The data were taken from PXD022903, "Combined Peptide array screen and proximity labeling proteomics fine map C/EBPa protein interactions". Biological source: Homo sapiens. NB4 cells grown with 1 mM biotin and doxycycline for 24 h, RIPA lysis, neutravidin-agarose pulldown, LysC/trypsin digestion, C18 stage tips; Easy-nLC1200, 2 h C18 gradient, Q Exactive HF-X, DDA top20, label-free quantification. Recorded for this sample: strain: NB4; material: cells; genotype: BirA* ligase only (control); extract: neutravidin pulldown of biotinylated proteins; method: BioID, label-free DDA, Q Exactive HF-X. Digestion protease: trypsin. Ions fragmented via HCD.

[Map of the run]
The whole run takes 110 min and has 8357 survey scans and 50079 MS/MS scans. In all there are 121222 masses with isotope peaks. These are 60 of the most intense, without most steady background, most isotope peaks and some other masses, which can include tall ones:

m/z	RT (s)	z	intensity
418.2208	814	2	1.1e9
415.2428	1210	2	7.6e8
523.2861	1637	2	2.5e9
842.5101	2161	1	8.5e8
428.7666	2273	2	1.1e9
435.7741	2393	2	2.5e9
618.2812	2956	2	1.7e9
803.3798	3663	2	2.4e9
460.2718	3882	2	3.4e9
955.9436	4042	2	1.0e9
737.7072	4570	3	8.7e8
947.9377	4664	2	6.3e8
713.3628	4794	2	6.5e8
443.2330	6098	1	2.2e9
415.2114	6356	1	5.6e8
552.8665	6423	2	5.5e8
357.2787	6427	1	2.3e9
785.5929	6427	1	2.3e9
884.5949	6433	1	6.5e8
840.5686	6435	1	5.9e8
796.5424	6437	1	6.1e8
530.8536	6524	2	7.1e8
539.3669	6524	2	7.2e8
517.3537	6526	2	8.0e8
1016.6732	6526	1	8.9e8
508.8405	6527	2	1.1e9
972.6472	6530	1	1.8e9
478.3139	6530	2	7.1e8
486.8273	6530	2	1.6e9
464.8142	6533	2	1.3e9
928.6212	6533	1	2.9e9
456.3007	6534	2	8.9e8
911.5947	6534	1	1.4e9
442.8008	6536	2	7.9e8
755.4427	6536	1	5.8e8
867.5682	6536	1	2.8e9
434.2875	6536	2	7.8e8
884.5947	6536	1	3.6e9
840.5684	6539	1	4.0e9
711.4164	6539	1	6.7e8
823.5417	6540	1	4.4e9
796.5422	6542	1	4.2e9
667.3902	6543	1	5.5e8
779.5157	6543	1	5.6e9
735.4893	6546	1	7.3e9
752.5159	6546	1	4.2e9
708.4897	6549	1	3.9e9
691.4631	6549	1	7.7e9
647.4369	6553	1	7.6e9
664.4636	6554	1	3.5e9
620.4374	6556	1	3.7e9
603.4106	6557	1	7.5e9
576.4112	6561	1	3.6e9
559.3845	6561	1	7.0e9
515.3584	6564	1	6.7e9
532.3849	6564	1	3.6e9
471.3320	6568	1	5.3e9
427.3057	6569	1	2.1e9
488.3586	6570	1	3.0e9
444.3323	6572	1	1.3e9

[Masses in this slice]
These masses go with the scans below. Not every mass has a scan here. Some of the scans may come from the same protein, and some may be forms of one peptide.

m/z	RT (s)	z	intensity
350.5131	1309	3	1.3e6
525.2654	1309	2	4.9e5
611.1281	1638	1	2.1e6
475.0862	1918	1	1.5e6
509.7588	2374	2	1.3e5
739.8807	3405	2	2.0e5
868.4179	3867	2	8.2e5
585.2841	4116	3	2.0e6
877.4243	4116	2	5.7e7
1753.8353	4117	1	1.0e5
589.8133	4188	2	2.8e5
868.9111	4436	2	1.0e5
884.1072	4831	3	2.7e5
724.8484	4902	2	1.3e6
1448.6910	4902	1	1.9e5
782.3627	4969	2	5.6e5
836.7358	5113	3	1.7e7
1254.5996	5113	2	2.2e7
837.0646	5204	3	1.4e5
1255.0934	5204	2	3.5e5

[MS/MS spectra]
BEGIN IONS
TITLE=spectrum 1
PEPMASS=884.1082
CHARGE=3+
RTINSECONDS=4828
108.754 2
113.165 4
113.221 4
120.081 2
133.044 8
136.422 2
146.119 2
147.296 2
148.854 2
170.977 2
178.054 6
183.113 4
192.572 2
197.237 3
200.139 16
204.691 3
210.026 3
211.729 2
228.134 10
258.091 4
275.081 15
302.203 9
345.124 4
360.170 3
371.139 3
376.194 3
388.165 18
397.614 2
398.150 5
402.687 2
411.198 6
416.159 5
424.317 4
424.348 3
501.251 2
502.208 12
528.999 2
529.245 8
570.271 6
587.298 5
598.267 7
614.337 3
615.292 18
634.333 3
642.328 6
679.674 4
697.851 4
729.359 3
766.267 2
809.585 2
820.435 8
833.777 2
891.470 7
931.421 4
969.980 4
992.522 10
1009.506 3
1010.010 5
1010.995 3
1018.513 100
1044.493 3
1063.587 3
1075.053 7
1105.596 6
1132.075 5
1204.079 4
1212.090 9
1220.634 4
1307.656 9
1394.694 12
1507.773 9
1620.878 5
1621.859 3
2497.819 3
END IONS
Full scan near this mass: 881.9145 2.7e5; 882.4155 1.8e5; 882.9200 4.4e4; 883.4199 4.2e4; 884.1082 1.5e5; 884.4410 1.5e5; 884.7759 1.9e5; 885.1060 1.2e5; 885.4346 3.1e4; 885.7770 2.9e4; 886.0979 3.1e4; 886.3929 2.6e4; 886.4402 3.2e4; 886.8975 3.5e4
Proposed peptides:
1. NLC[+57.0215]NIPC[+57.0215]SALLSSDITASVNC[+57.0215]AK[+14.0157]K 80%
2. NLC[+57.0215]NIPC[+57.0215]SALLSSDITASVNC[+57.0215]AKK[+14.0157] 5%
The site of the modification is ambiguous.
Fragment annotation (best match): immonium C(cam) at 133.044 | a2 at 200.139 | b2 at 228.134 | int. PC[+57.0215] at 258.091 | int. C[+57.0215]N at 275.081 | int. PC[+57.0215]S at 345.124 | a3 at 360.170 | b3-NH3 at 371.139 | b3 at 388.165 | int. PC[+57.0215]SA at 416.159 | int. LC[+57.0215]NI at 501.251 | b4 at 502.208 | int. PC[+57.0215]SAL at 529.245 | a5 at 587.298 | b5-NH3 at 598.267 | b5 at 615.292 | y5 at 634.333 | int. PC[+57.0215]SALL at 642.328 | y13²⁺ at 697.851 | y7 at 820.435 | y8 at 891.470 | y18²⁺ at 969.980 | y9 at 992.522 | y19-H2O²⁺ at 1009.506 | y19-H2O²⁺ M+1 at 1010.010 | y19²⁺ at 1018.513 | y20²⁺ at 1075.053 | y10 at 1105.596 | y21²⁺ at 1132.075 | y22²⁺ at 1212.090 | y11 at 1220.634 | y12 at 1307.656 | y13 at 1394.694 | y14 at 1507.773

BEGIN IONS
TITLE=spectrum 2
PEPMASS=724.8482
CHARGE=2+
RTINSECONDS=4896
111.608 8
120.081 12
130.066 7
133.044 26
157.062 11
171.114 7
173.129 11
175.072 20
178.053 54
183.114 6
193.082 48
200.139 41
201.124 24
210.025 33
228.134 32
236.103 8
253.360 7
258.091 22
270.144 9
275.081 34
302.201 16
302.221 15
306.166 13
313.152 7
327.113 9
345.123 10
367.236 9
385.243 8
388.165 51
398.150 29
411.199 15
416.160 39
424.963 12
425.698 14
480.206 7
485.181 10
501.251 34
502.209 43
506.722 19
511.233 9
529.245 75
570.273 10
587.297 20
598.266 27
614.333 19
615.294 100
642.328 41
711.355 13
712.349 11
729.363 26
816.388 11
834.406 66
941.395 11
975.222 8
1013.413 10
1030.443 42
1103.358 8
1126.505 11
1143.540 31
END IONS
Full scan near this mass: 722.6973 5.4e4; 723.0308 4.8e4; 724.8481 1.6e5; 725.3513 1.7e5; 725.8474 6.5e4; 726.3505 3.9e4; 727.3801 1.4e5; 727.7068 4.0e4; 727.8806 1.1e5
Proposed peptides:
1. NLC[+57.0215]NIPC[+57.0215]SALLSS 99%
Fragment annotation: immonium C(cam) at 133.044 | int. LS-CO at 173.129 | y2-H2O at 175.072 | int. LS-H2O at 183.114 | y2 at 193.082 | a2 at 200.139 | int. LS at 201.124 | b2 at 228.134 | int. PC[+57.0215] at 258.091 | int. C[+57.0215]N at 275.081 | y3 at 306.166 | int. PC[+57.0215]S-H2O at 327.113 | int. PC[+57.0215]S at 345.123 | int. SALL at 385.243 | b3 at 388.165 | int. PC[+57.0215]SA at 416.160 | b4-NH3 at 485.181 | int. LC[+57.0215]NI at 501.251 | b4 at 502.209 | int. PC[+57.0215]SAL at 529.245 | a5 at 587.297 | b5-NH3 at 598.266 | b5 at 615.294 | int. PC[+57.0215]SALL at 642.328 | b6 at 712.349 | y8-H2O at 816.388 | y8 at 834.406 | b8-H2O at 941.395 | b9-NH3 at 1013.413 | b9 at 1030.443 | b10-NH3 at 1126.505 | b10 at 1143.540

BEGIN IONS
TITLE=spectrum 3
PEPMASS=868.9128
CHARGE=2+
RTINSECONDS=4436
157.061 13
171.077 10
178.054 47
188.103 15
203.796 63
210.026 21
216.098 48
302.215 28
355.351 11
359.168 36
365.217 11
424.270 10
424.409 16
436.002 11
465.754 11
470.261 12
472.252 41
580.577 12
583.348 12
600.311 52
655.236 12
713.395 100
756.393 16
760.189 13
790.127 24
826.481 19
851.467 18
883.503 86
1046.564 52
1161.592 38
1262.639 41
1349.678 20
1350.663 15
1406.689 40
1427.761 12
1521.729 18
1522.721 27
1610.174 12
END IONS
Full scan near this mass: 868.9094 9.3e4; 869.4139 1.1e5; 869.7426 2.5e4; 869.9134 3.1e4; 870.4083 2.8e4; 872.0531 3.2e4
Proposed peptides:
1. NTDGSTDYGILQIN[-17.0265]SR 70%
Fragment annotation: a2 at 188.103 | b2 at 216.098 | y3 at 359.168 | y4 at 472.252 | y5 at 600.311 | y6 at 713.395 | y7 at 826.481 | y8 at 883.503 | y9 at 1046.564 | y10 at 1161.592 | y11 at 1262.639 | y12 at 1349.678 | y13 at 1406.689 | y14 at 1521.729 | y14 M+1 at 1522.721

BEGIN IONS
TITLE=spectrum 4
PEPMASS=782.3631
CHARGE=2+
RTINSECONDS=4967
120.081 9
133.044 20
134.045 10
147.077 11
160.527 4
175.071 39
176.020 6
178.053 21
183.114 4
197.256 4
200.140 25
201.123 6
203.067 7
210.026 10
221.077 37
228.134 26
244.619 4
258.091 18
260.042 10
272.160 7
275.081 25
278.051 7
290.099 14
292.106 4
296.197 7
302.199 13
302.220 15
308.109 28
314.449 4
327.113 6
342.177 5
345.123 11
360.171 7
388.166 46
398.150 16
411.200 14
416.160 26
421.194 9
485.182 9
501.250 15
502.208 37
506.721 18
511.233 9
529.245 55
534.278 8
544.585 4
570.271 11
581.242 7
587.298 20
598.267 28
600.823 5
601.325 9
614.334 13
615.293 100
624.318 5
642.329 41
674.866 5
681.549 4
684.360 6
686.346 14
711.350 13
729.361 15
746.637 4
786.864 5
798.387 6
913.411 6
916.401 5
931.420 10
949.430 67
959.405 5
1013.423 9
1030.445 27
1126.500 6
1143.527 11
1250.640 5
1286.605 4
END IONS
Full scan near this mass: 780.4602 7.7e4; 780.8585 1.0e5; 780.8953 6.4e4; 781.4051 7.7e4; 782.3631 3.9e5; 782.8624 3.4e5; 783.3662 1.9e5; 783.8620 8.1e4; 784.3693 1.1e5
Relative to scan 2, the neutral mass is about 115.03 Da heavier. Shared peaks include that scan's b2, b3, b4, b5, b9 and b10. Shifted by that mass: scan 2's y2 to 308.109 (y3 here), y3 to 421.194 (y4 here), y8 to 949.430 (y9 here).
Proposed peptides:
1. NLC[+57.0215]NIPC[+57.0215]SALLSSD 99%
Fragment annotation: immonium C(cam) at 133.044 | y1 at 134.045 | int. SS-CO at 147.077 | int. SS at 175.071 | int. LS-H2O at 183.114 | a2 at 200.140 | int. LS at 201.123 | y2-H2O at 203.067 | y2 at 221.077 | b2 at 228.134 | int. PC[+57.0215] at 258.091 | int. SAL at 272.160 | int. C[+57.0215]N at 275.081 | y3-H2O at 290.099 | y3 at 308.109 | int. PC[+57.0215]S-H2O at 327.113 | int. PC[+57.0215]S at 345.123 | a3 at 360.171 | b3 at 388.166 | int. PC[+57.0215]SA at 416.160 | y4 at 421.194 | b4-NH3 at 485.182 | int. LC[+57.0215]NI at 501.250 | b4 at 502.208 | int. PC[+57.0215]SAL at 529.245 | y5 at 534.278 | a5 at 587.298 | b5-NH3 at 598.267 | b5 at 615.293 | int. PC[+57.0215]SALL at 642.329 | y9-H2O at 931.420 | y9 at 949.430 | b8 at 959.405 | b9-NH3 at 1013.423 | b9 at 1030.445 | b10-NH3 at 1126.500 | b10 at 1143.527

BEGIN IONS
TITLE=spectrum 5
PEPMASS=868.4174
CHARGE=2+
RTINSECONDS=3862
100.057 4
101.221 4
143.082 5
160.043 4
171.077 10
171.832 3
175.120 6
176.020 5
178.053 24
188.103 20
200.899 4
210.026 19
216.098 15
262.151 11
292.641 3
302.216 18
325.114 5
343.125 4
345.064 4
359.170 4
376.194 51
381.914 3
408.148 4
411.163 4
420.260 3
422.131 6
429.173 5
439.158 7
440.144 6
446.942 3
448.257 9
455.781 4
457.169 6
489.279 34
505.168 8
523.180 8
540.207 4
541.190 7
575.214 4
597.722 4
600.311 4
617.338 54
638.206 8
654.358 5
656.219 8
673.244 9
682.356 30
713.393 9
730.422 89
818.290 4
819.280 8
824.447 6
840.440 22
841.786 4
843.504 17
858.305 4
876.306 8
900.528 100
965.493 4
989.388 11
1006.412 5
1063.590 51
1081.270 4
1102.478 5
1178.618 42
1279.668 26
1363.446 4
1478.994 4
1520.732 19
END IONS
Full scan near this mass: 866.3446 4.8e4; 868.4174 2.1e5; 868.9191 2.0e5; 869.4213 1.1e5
Proposed peptides:
1. NTD[-18.0106]GSTDYGILQINSR 50%
2. NTDGS[-18.0106]TDYGILQINSR 35%
The site of the modification is ambiguous.
Fragment annotation (best match): y1 at 175.120 | a2 at 188.103 | b2 at 216.098 | y2 at 262.151 | int. TD[-18.0106]GS at 343.125 | y3-NH3 at 359.170 | y3 at 376.194 | a5 at 429.173 | b5-H2O at 439.158 | b5-NH3 at 440.144 | b5 at 457.169 | y4 at 489.279 | b6-H2O at 540.207 | b6-NH3 at 541.190 | y5-NH3 at 600.311 | y5 at 617.338 | b7-NH3 at 656.219 | b7 at 673.244 | y6-NH3 at 713.393 | y6 at 730.422 | b8-H2O at 818.290 | b8-NH3 at 819.280 | y7 at 843.504 | b9-NH3 at 876.306 | y8 at 900.528 | b10-NH3 at 989.388 | b10 at 1006.412 | y9 at 1063.590 | b11-NH3 at 1102.478 | y10 at 1178.618 | y11 at 1279.668 | y14 at 1520.732

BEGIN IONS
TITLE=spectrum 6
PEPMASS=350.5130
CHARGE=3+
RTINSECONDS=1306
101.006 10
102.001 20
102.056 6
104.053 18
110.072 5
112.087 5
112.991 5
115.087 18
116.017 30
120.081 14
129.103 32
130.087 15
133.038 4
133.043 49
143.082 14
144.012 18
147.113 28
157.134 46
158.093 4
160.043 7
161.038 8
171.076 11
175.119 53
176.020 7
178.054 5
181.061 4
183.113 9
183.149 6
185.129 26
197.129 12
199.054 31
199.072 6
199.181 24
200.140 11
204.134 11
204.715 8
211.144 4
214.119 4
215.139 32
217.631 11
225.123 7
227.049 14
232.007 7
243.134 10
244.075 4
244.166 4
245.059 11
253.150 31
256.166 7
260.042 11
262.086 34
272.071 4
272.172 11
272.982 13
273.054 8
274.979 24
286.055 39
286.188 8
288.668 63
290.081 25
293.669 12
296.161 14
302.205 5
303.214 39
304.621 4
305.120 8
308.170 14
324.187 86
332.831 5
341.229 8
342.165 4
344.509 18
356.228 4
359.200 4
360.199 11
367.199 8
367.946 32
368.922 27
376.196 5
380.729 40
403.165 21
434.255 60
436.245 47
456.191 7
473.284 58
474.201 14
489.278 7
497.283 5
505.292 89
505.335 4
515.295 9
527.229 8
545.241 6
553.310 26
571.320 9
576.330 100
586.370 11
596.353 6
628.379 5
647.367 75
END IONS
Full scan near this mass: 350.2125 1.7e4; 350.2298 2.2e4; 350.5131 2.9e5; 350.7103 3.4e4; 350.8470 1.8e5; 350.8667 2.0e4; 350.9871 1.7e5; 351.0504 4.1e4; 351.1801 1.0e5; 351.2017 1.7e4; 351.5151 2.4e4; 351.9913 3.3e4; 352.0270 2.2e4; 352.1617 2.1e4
Proposed peptides:
1. C[+57.0215]ELAAAMKR 99%
Fragment annotation: immonium E at 102.056 | immonium M at 104.053 | immonium R-NH3 at 112.087 | int. AA-CO at 115.087 | a1 at 133.043 | int. AA at 143.082 | int. LA-CO at 157.134 | y1-NH3 at 158.093 | y1 at 175.119 | int. LA at 185.129 | int. AAA at 214.119 | int. EL-CO at 215.139 | y3²⁺ at 217.631 | int. EL-H2O at 225.123 | int. EL at 243.134 | y4²⁺ at 253.150 | int. LAA at 256.166 | a2 at 262.086 | b2-H2O at 272.071 | y2-NH3 at 286.188 | y5²⁺ at 288.668 | b2 at 290.081 | y2 at 303.214 | y6²⁺ at 324.187 | parent-H2O³⁺ at 344.509 | y7²⁺ at 380.729 | b3 at 403.165 | y3 at 434.255 | y8-H2O²⁺ at 436.245 | b4-H2O at 456.191 | b4 at 474.201 | y4 at 505.292 | b5-H2O at 527.229 | b5 at 545.241 | y5 at 576.330 | y6 at 647.367

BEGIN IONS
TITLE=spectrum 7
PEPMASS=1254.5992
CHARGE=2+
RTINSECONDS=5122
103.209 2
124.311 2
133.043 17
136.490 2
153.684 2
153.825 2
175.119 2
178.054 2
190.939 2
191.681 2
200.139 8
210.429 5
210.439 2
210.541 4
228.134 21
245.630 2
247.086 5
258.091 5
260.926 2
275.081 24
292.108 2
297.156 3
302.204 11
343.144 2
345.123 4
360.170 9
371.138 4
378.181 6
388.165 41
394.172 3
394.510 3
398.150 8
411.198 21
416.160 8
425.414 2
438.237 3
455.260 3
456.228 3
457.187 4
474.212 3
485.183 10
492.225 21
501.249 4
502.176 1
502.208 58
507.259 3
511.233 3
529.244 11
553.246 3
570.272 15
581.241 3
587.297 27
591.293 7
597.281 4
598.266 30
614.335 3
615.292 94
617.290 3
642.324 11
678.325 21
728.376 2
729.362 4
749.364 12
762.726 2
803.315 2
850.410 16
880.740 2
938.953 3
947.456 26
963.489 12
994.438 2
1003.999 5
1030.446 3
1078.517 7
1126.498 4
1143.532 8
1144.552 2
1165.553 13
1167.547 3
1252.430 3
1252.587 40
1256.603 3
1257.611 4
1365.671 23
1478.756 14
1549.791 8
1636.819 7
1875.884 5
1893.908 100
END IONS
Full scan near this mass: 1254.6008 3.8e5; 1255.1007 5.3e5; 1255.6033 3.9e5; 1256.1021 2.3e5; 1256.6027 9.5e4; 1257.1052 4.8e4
Against scan 4, the neutral mass is about 944.47 Da heavier. Recurring here: scan 4's b2, b3, b4, b5, b9 and b10. Shifted by that mass: that scan's y1 to 1078.517 (y10 here), y2 to 1165.553 (y11 here), y3 to 1252.587 (y12 here), y4 to 1365.671 (y13 here), y5 to 1478.756 (y14 here).
Proposed peptides:
1. NLC[+57.0215]NIPC[+57.0215]SALLSSDITASVNC[+57.0215]AK 99%
Fragment annotation: immonium C(cam) at 133.043 | a2 at 200.139 | b2 at 228.134 | int. C[+57.0215]N-CO at 247.086 | int. PC[+57.0215] at 258.091 | int. C[+57.0215]N at 275.081 | int. PC[+57.0215]S at 345.123 | a3 at 360.170 | b3-NH3 at 371.138 | y3 at 378.181 | b3 at 388.165 | int. PC[+57.0215]SA at 416.160 | y4-H2O at 474.212 | b4-NH3 at 485.183 | y4 at 492.225 | int. LC[+57.0215]NI at 501.249 | b4 at 502.208 | int. PC[+57.0215]SAL at 529.244 | a5 at 587.297 | y5 at 591.293 | b5-H2O at 597.281 | b5-NH3 at 598.266 | b5 at 615.292 | int. PC[+57.0215]SALL at 642.324 | y6 at 678.325 | y7 at 749.364 | y8 at 850.410 | y18²⁺ at 947.456 | y9 at 963.489 | y19²⁺ at 1003.999 | b9 at 1030.446 | y10 at 1078.517 | b10-NH3 at 1126.498 | b10 at 1143.532 | y11 at 1165.553 | y12 at 1252.587 | b11 at 1256.603 | b11 M+1 at 1257.611 | y13 at 1365.671 | y14 at 1478.756 | y15 at 1549.791 | y16 at 1636.819 | y18-H2O at 1875.884 | y18 at 1893.908

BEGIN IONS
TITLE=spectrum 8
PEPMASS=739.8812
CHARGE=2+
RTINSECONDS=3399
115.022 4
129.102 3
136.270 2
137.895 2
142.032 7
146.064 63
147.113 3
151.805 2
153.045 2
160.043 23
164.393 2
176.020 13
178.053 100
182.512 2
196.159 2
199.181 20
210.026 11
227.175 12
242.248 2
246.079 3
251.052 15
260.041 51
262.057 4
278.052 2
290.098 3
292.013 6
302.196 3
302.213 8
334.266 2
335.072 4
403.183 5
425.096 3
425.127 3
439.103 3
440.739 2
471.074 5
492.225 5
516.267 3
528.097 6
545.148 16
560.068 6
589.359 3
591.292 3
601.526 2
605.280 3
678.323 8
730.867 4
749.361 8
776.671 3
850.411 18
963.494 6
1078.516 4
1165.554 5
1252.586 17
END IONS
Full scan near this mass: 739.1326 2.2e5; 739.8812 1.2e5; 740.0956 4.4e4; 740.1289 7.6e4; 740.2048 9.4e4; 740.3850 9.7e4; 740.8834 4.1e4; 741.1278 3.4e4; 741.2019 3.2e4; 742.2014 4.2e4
Against scan 7, the neutral mass is about 1029.44 Da lighter. Recurring here: that scan's y5, y6, y7, y8, y9, y10, y11 and y12.
Proposed peptides:
1. LLSSDITASVNC[+57.0215]AK 99%
Fragment annotation: y1-H2O at 129.102 | y1 at 147.113 | a2 at 199.181 | b2 at 227.175 | int. SSD at 290.098 | int. LSSD at 403.183 | y4 at 492.225 | b5 at 516.267 | y5 at 591.292 | y6 at 678.323 | y7 at 749.361 | y8 at 850.411 | y9 at 963.494 | y10 at 1078.516 | y11 at 1165.554 | y12 at 1252.586

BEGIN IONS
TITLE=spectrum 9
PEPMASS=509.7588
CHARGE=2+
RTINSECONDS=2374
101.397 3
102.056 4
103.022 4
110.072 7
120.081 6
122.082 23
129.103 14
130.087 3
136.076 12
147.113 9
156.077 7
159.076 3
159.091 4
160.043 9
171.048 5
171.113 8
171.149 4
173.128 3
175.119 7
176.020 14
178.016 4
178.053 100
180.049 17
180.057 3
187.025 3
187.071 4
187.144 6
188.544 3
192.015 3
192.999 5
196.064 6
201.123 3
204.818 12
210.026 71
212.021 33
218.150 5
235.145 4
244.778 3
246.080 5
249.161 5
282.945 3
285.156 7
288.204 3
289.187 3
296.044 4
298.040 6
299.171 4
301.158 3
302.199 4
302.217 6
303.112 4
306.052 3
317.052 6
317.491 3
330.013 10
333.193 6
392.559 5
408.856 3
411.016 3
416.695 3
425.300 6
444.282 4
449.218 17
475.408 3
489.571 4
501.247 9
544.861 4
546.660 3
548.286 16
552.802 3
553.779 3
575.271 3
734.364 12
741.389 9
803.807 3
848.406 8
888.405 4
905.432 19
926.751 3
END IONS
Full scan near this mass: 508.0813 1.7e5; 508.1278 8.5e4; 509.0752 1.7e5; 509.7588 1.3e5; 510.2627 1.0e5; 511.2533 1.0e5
Proposed peptides:
1. LGNWVC[+57.0215]AAK 90%
Fragment annotation: y1-H2O at 129.103 | y1-NH3 at 130.087 | y1 at 147.113 | immonium W at 159.091 | b2 at 171.113 | y2-NH3 at 201.123 | y2 at 218.150 | b3 at 285.156 | y3 at 289.187 | y4 at 449.218 | parent-NH3²⁺ at 501.247 | y5 at 548.286 | y6 at 734.364 | y7 at 848.406 | y8-NH3 at 888.405 | y8 at 905.432

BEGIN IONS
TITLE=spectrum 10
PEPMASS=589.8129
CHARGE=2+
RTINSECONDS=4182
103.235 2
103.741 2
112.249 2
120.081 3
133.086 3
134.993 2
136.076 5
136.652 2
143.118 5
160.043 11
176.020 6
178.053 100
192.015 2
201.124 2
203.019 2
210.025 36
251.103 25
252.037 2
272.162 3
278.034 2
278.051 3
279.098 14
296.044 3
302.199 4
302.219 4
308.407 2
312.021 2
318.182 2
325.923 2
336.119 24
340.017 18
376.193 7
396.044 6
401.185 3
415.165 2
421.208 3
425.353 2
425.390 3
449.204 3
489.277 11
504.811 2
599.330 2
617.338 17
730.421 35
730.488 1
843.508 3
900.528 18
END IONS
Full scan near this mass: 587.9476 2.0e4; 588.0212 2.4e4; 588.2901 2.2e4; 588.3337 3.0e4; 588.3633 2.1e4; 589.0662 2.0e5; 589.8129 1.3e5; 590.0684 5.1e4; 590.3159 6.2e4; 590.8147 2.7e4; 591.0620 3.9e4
Proposed peptides:
1. DYGILQINSR 99%
Fragment annotation: immonium Y at 136.076 | a2 at 251.103 | b2 at 279.098 | b3 at 336.119 | y3 at 376.193 | a4 at 421.208 | b4 at 449.204 | y4 at 489.277 | y5-H2O at 599.330 | y5 at 617.338 | y6 at 730.421 | y7 at 843.508 | y8 at 900.528

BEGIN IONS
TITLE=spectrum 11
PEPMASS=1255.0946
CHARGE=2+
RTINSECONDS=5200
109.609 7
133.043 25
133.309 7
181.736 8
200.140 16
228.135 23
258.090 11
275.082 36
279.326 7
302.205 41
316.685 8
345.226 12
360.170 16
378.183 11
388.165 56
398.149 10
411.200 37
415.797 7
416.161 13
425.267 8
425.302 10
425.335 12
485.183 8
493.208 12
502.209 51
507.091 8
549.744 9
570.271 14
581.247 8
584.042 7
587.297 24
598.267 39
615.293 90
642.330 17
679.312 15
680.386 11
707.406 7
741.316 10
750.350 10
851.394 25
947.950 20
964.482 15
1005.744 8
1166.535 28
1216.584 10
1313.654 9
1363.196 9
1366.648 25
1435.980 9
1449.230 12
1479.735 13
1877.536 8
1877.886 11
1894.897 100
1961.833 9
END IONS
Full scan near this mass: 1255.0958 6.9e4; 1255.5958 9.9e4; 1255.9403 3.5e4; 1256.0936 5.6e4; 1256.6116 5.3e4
Relative to scan 7, this peptide measures about 0.99 Da heavier. The peaks in common include that scan's b2, b3, b4, b5 and y3. Moved by the same mass: scan 7's y4 to 493.208, y6 to 679.312, y7 to 750.350, y8 to 851.394, y9 to 964.482.
Proposed peptides:
1. NLC[+57.0215]NIPC[+57.0215]SALLSSDITASVN[+0.9840]C[+57.0215]AK 99%
Fragment annotation: immonium C(cam) at 133.043 | a2 at 200.140 | b2 at 228.135 | int. PC[+57.0215] at 258.090 | int. C[+57.0215]N at 275.082 | a3 at 360.170 | y3 at 378.183 | b3 at 388.165 | int. PC[+57.0215]SA at 416.161 | b4-NH3 at 485.183 | y4 at 493.208 | b4 at 502.209 | a5 at 587.297 | b5-NH3 at 598.267 | b5 at 615.293 | int. PC[+57.0215]SALL at 642.330 | y6 at 679.312 | y7 at 750.350 | y8 at 851.394 | y18²⁺ at 947.950 | y9 at 964.482 | y11 at 1166.535 | y13 at 1366.648 | y14 at 1479.735 | y18-NH3 at 1877.886 | y18 at 1894.897

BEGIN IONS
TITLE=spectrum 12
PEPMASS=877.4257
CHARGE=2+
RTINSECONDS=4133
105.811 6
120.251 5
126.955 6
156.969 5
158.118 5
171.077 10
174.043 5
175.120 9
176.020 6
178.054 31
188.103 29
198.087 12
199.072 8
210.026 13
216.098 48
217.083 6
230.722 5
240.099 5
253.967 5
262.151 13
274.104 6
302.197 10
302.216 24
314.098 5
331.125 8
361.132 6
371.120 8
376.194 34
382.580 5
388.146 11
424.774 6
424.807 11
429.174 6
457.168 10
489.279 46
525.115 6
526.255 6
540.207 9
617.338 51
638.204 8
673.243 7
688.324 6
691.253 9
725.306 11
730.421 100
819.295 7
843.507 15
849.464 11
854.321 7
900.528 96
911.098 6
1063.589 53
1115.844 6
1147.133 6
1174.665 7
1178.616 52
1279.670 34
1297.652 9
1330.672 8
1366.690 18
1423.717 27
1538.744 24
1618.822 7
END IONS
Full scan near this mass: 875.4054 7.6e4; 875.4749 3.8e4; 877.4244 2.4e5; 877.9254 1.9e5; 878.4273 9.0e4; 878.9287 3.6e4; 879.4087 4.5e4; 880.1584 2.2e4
Against scan 10, this peptide measures about 575.23 Da heavier. Recurring here: scan 10's y3, y4, y5, y6, y7 and y8. Shifted by that mass: scan 10's b2 to 854.321 (b8 here).
Proposed peptides:
1. NTDGSTDYGILQINSR 99%
Fragment annotation: y1 at 175.120 | a2 at 188.103 | b2-H2O at 198.087 | b2-NH3 at 199.072 | b2 at 216.098 | int. TD at 217.083 | y2 at 262.151 | int. TDG at 274.104 | b3-NH3 at 314.098 | b3 at 331.125 | b4-NH3 at 371.120 | y3 at 376.194 | b4 at 388.146 | b5-H2O at 457.168 | y4 at 489.279 | y5 at 617.338 | b7-H2O at 673.243 | b7 at 691.253 | y6 at 730.421 | y7 at 843.507 | b8 at 854.321 | y8 at 900.528 | y9 at 1063.589 | y10 at 1178.616 | y11 at 1279.670 | y12 at 1366.690 | y13 at 1423.717 | y14 at 1538.744

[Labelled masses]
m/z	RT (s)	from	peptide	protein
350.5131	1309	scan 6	C[+57.0215]ELAAAMKR	LYZ of Gallus gallus, a contaminant
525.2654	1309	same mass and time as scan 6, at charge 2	C[+57.0215]ELAAAMKR	LYZ of Gallus gallus, a contaminant
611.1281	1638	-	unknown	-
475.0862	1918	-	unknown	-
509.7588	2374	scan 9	LGNWVC[+57.0215]AAK	LYZ of Gallus gallus, a contaminant
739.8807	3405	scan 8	LLSSDITASVNC[+57.0215]AK	LYZ of Gallus gallus, a contaminant
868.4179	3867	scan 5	NTD[-18.0106]GSTDYGILQINSR (site uncertain)	LYZ of Gallus gallus, a contaminant
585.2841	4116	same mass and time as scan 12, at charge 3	NTDGSTDYGILQINSR	LYZ of Gallus gallus, a contaminant
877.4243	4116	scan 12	NTDGSTDYGILQINSR	LYZ of Gallus gallus, a contaminant
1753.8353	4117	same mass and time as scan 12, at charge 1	NTDGSTDYGILQINSR	LYZ of Gallus gallus, a contaminant
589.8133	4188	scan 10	DYGILQINSR	LYZ of Gallus gallus, a contaminant
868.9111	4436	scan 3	NTDGSTDYGILQIN[-17.0265]SR (uncertain)	LYZ of Gallus gallus, a contaminant, if the peptide is right
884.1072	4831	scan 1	NLC[+57.0215]NIPC[+57.0215]SALLSSDITASVNC[+57.0215]AK[+14.0157]K (site uncertain)	LYZ of Gallus gallus, a contaminant
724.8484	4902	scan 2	NLC[+57.0215]NIPC[+57.0215]SALLSS	LYZ of Gallus gallus, a contaminant
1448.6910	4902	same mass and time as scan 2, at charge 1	NLC[+57.0215]NIPC[+57.0215]SALLSS	LYZ of Gallus gallus, a contaminant
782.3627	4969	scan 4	NLC[+57.0215]NIPC[+57.0215]SALLSSD	LYZ of Gallus gallus, a contaminant
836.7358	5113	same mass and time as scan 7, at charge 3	NLC[+57.0215]NIPC[+57.0215]SALLSSDITASVNC[+57.0215]AK	LYZ of Gallus gallus, a contaminant
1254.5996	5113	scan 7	NLC[+57.0215]NIPC[+57.0215]SALLSSDITASVNC[+57.0215]AK	LYZ of Gallus gallus, a contaminant
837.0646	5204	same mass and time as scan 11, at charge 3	NLC[+57.0215]NIPC[+57.0215]SALLSSDITASVN[+0.9840]C[+57.0215]AK	LYZ of Gallus gallus, a contaminant
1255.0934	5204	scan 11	NLC[+57.0215]NIPC[+57.0215]SALLSSDITASVN[+0.9840]C[+57.0215]AK	LYZ of Gallus gallus, a contaminant

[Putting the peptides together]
- Scans 1, 2, 4, 5, 6, 7, 8, 9, 10, 11 and 12: 9 peptides of Lysozyme C (LYZ, P00698, Gallus gallus), a common contaminant. These scans cover residues 24-32, 43-51, 64-79 and 92-115 of its 147 residues. Scan 3 may belong here too.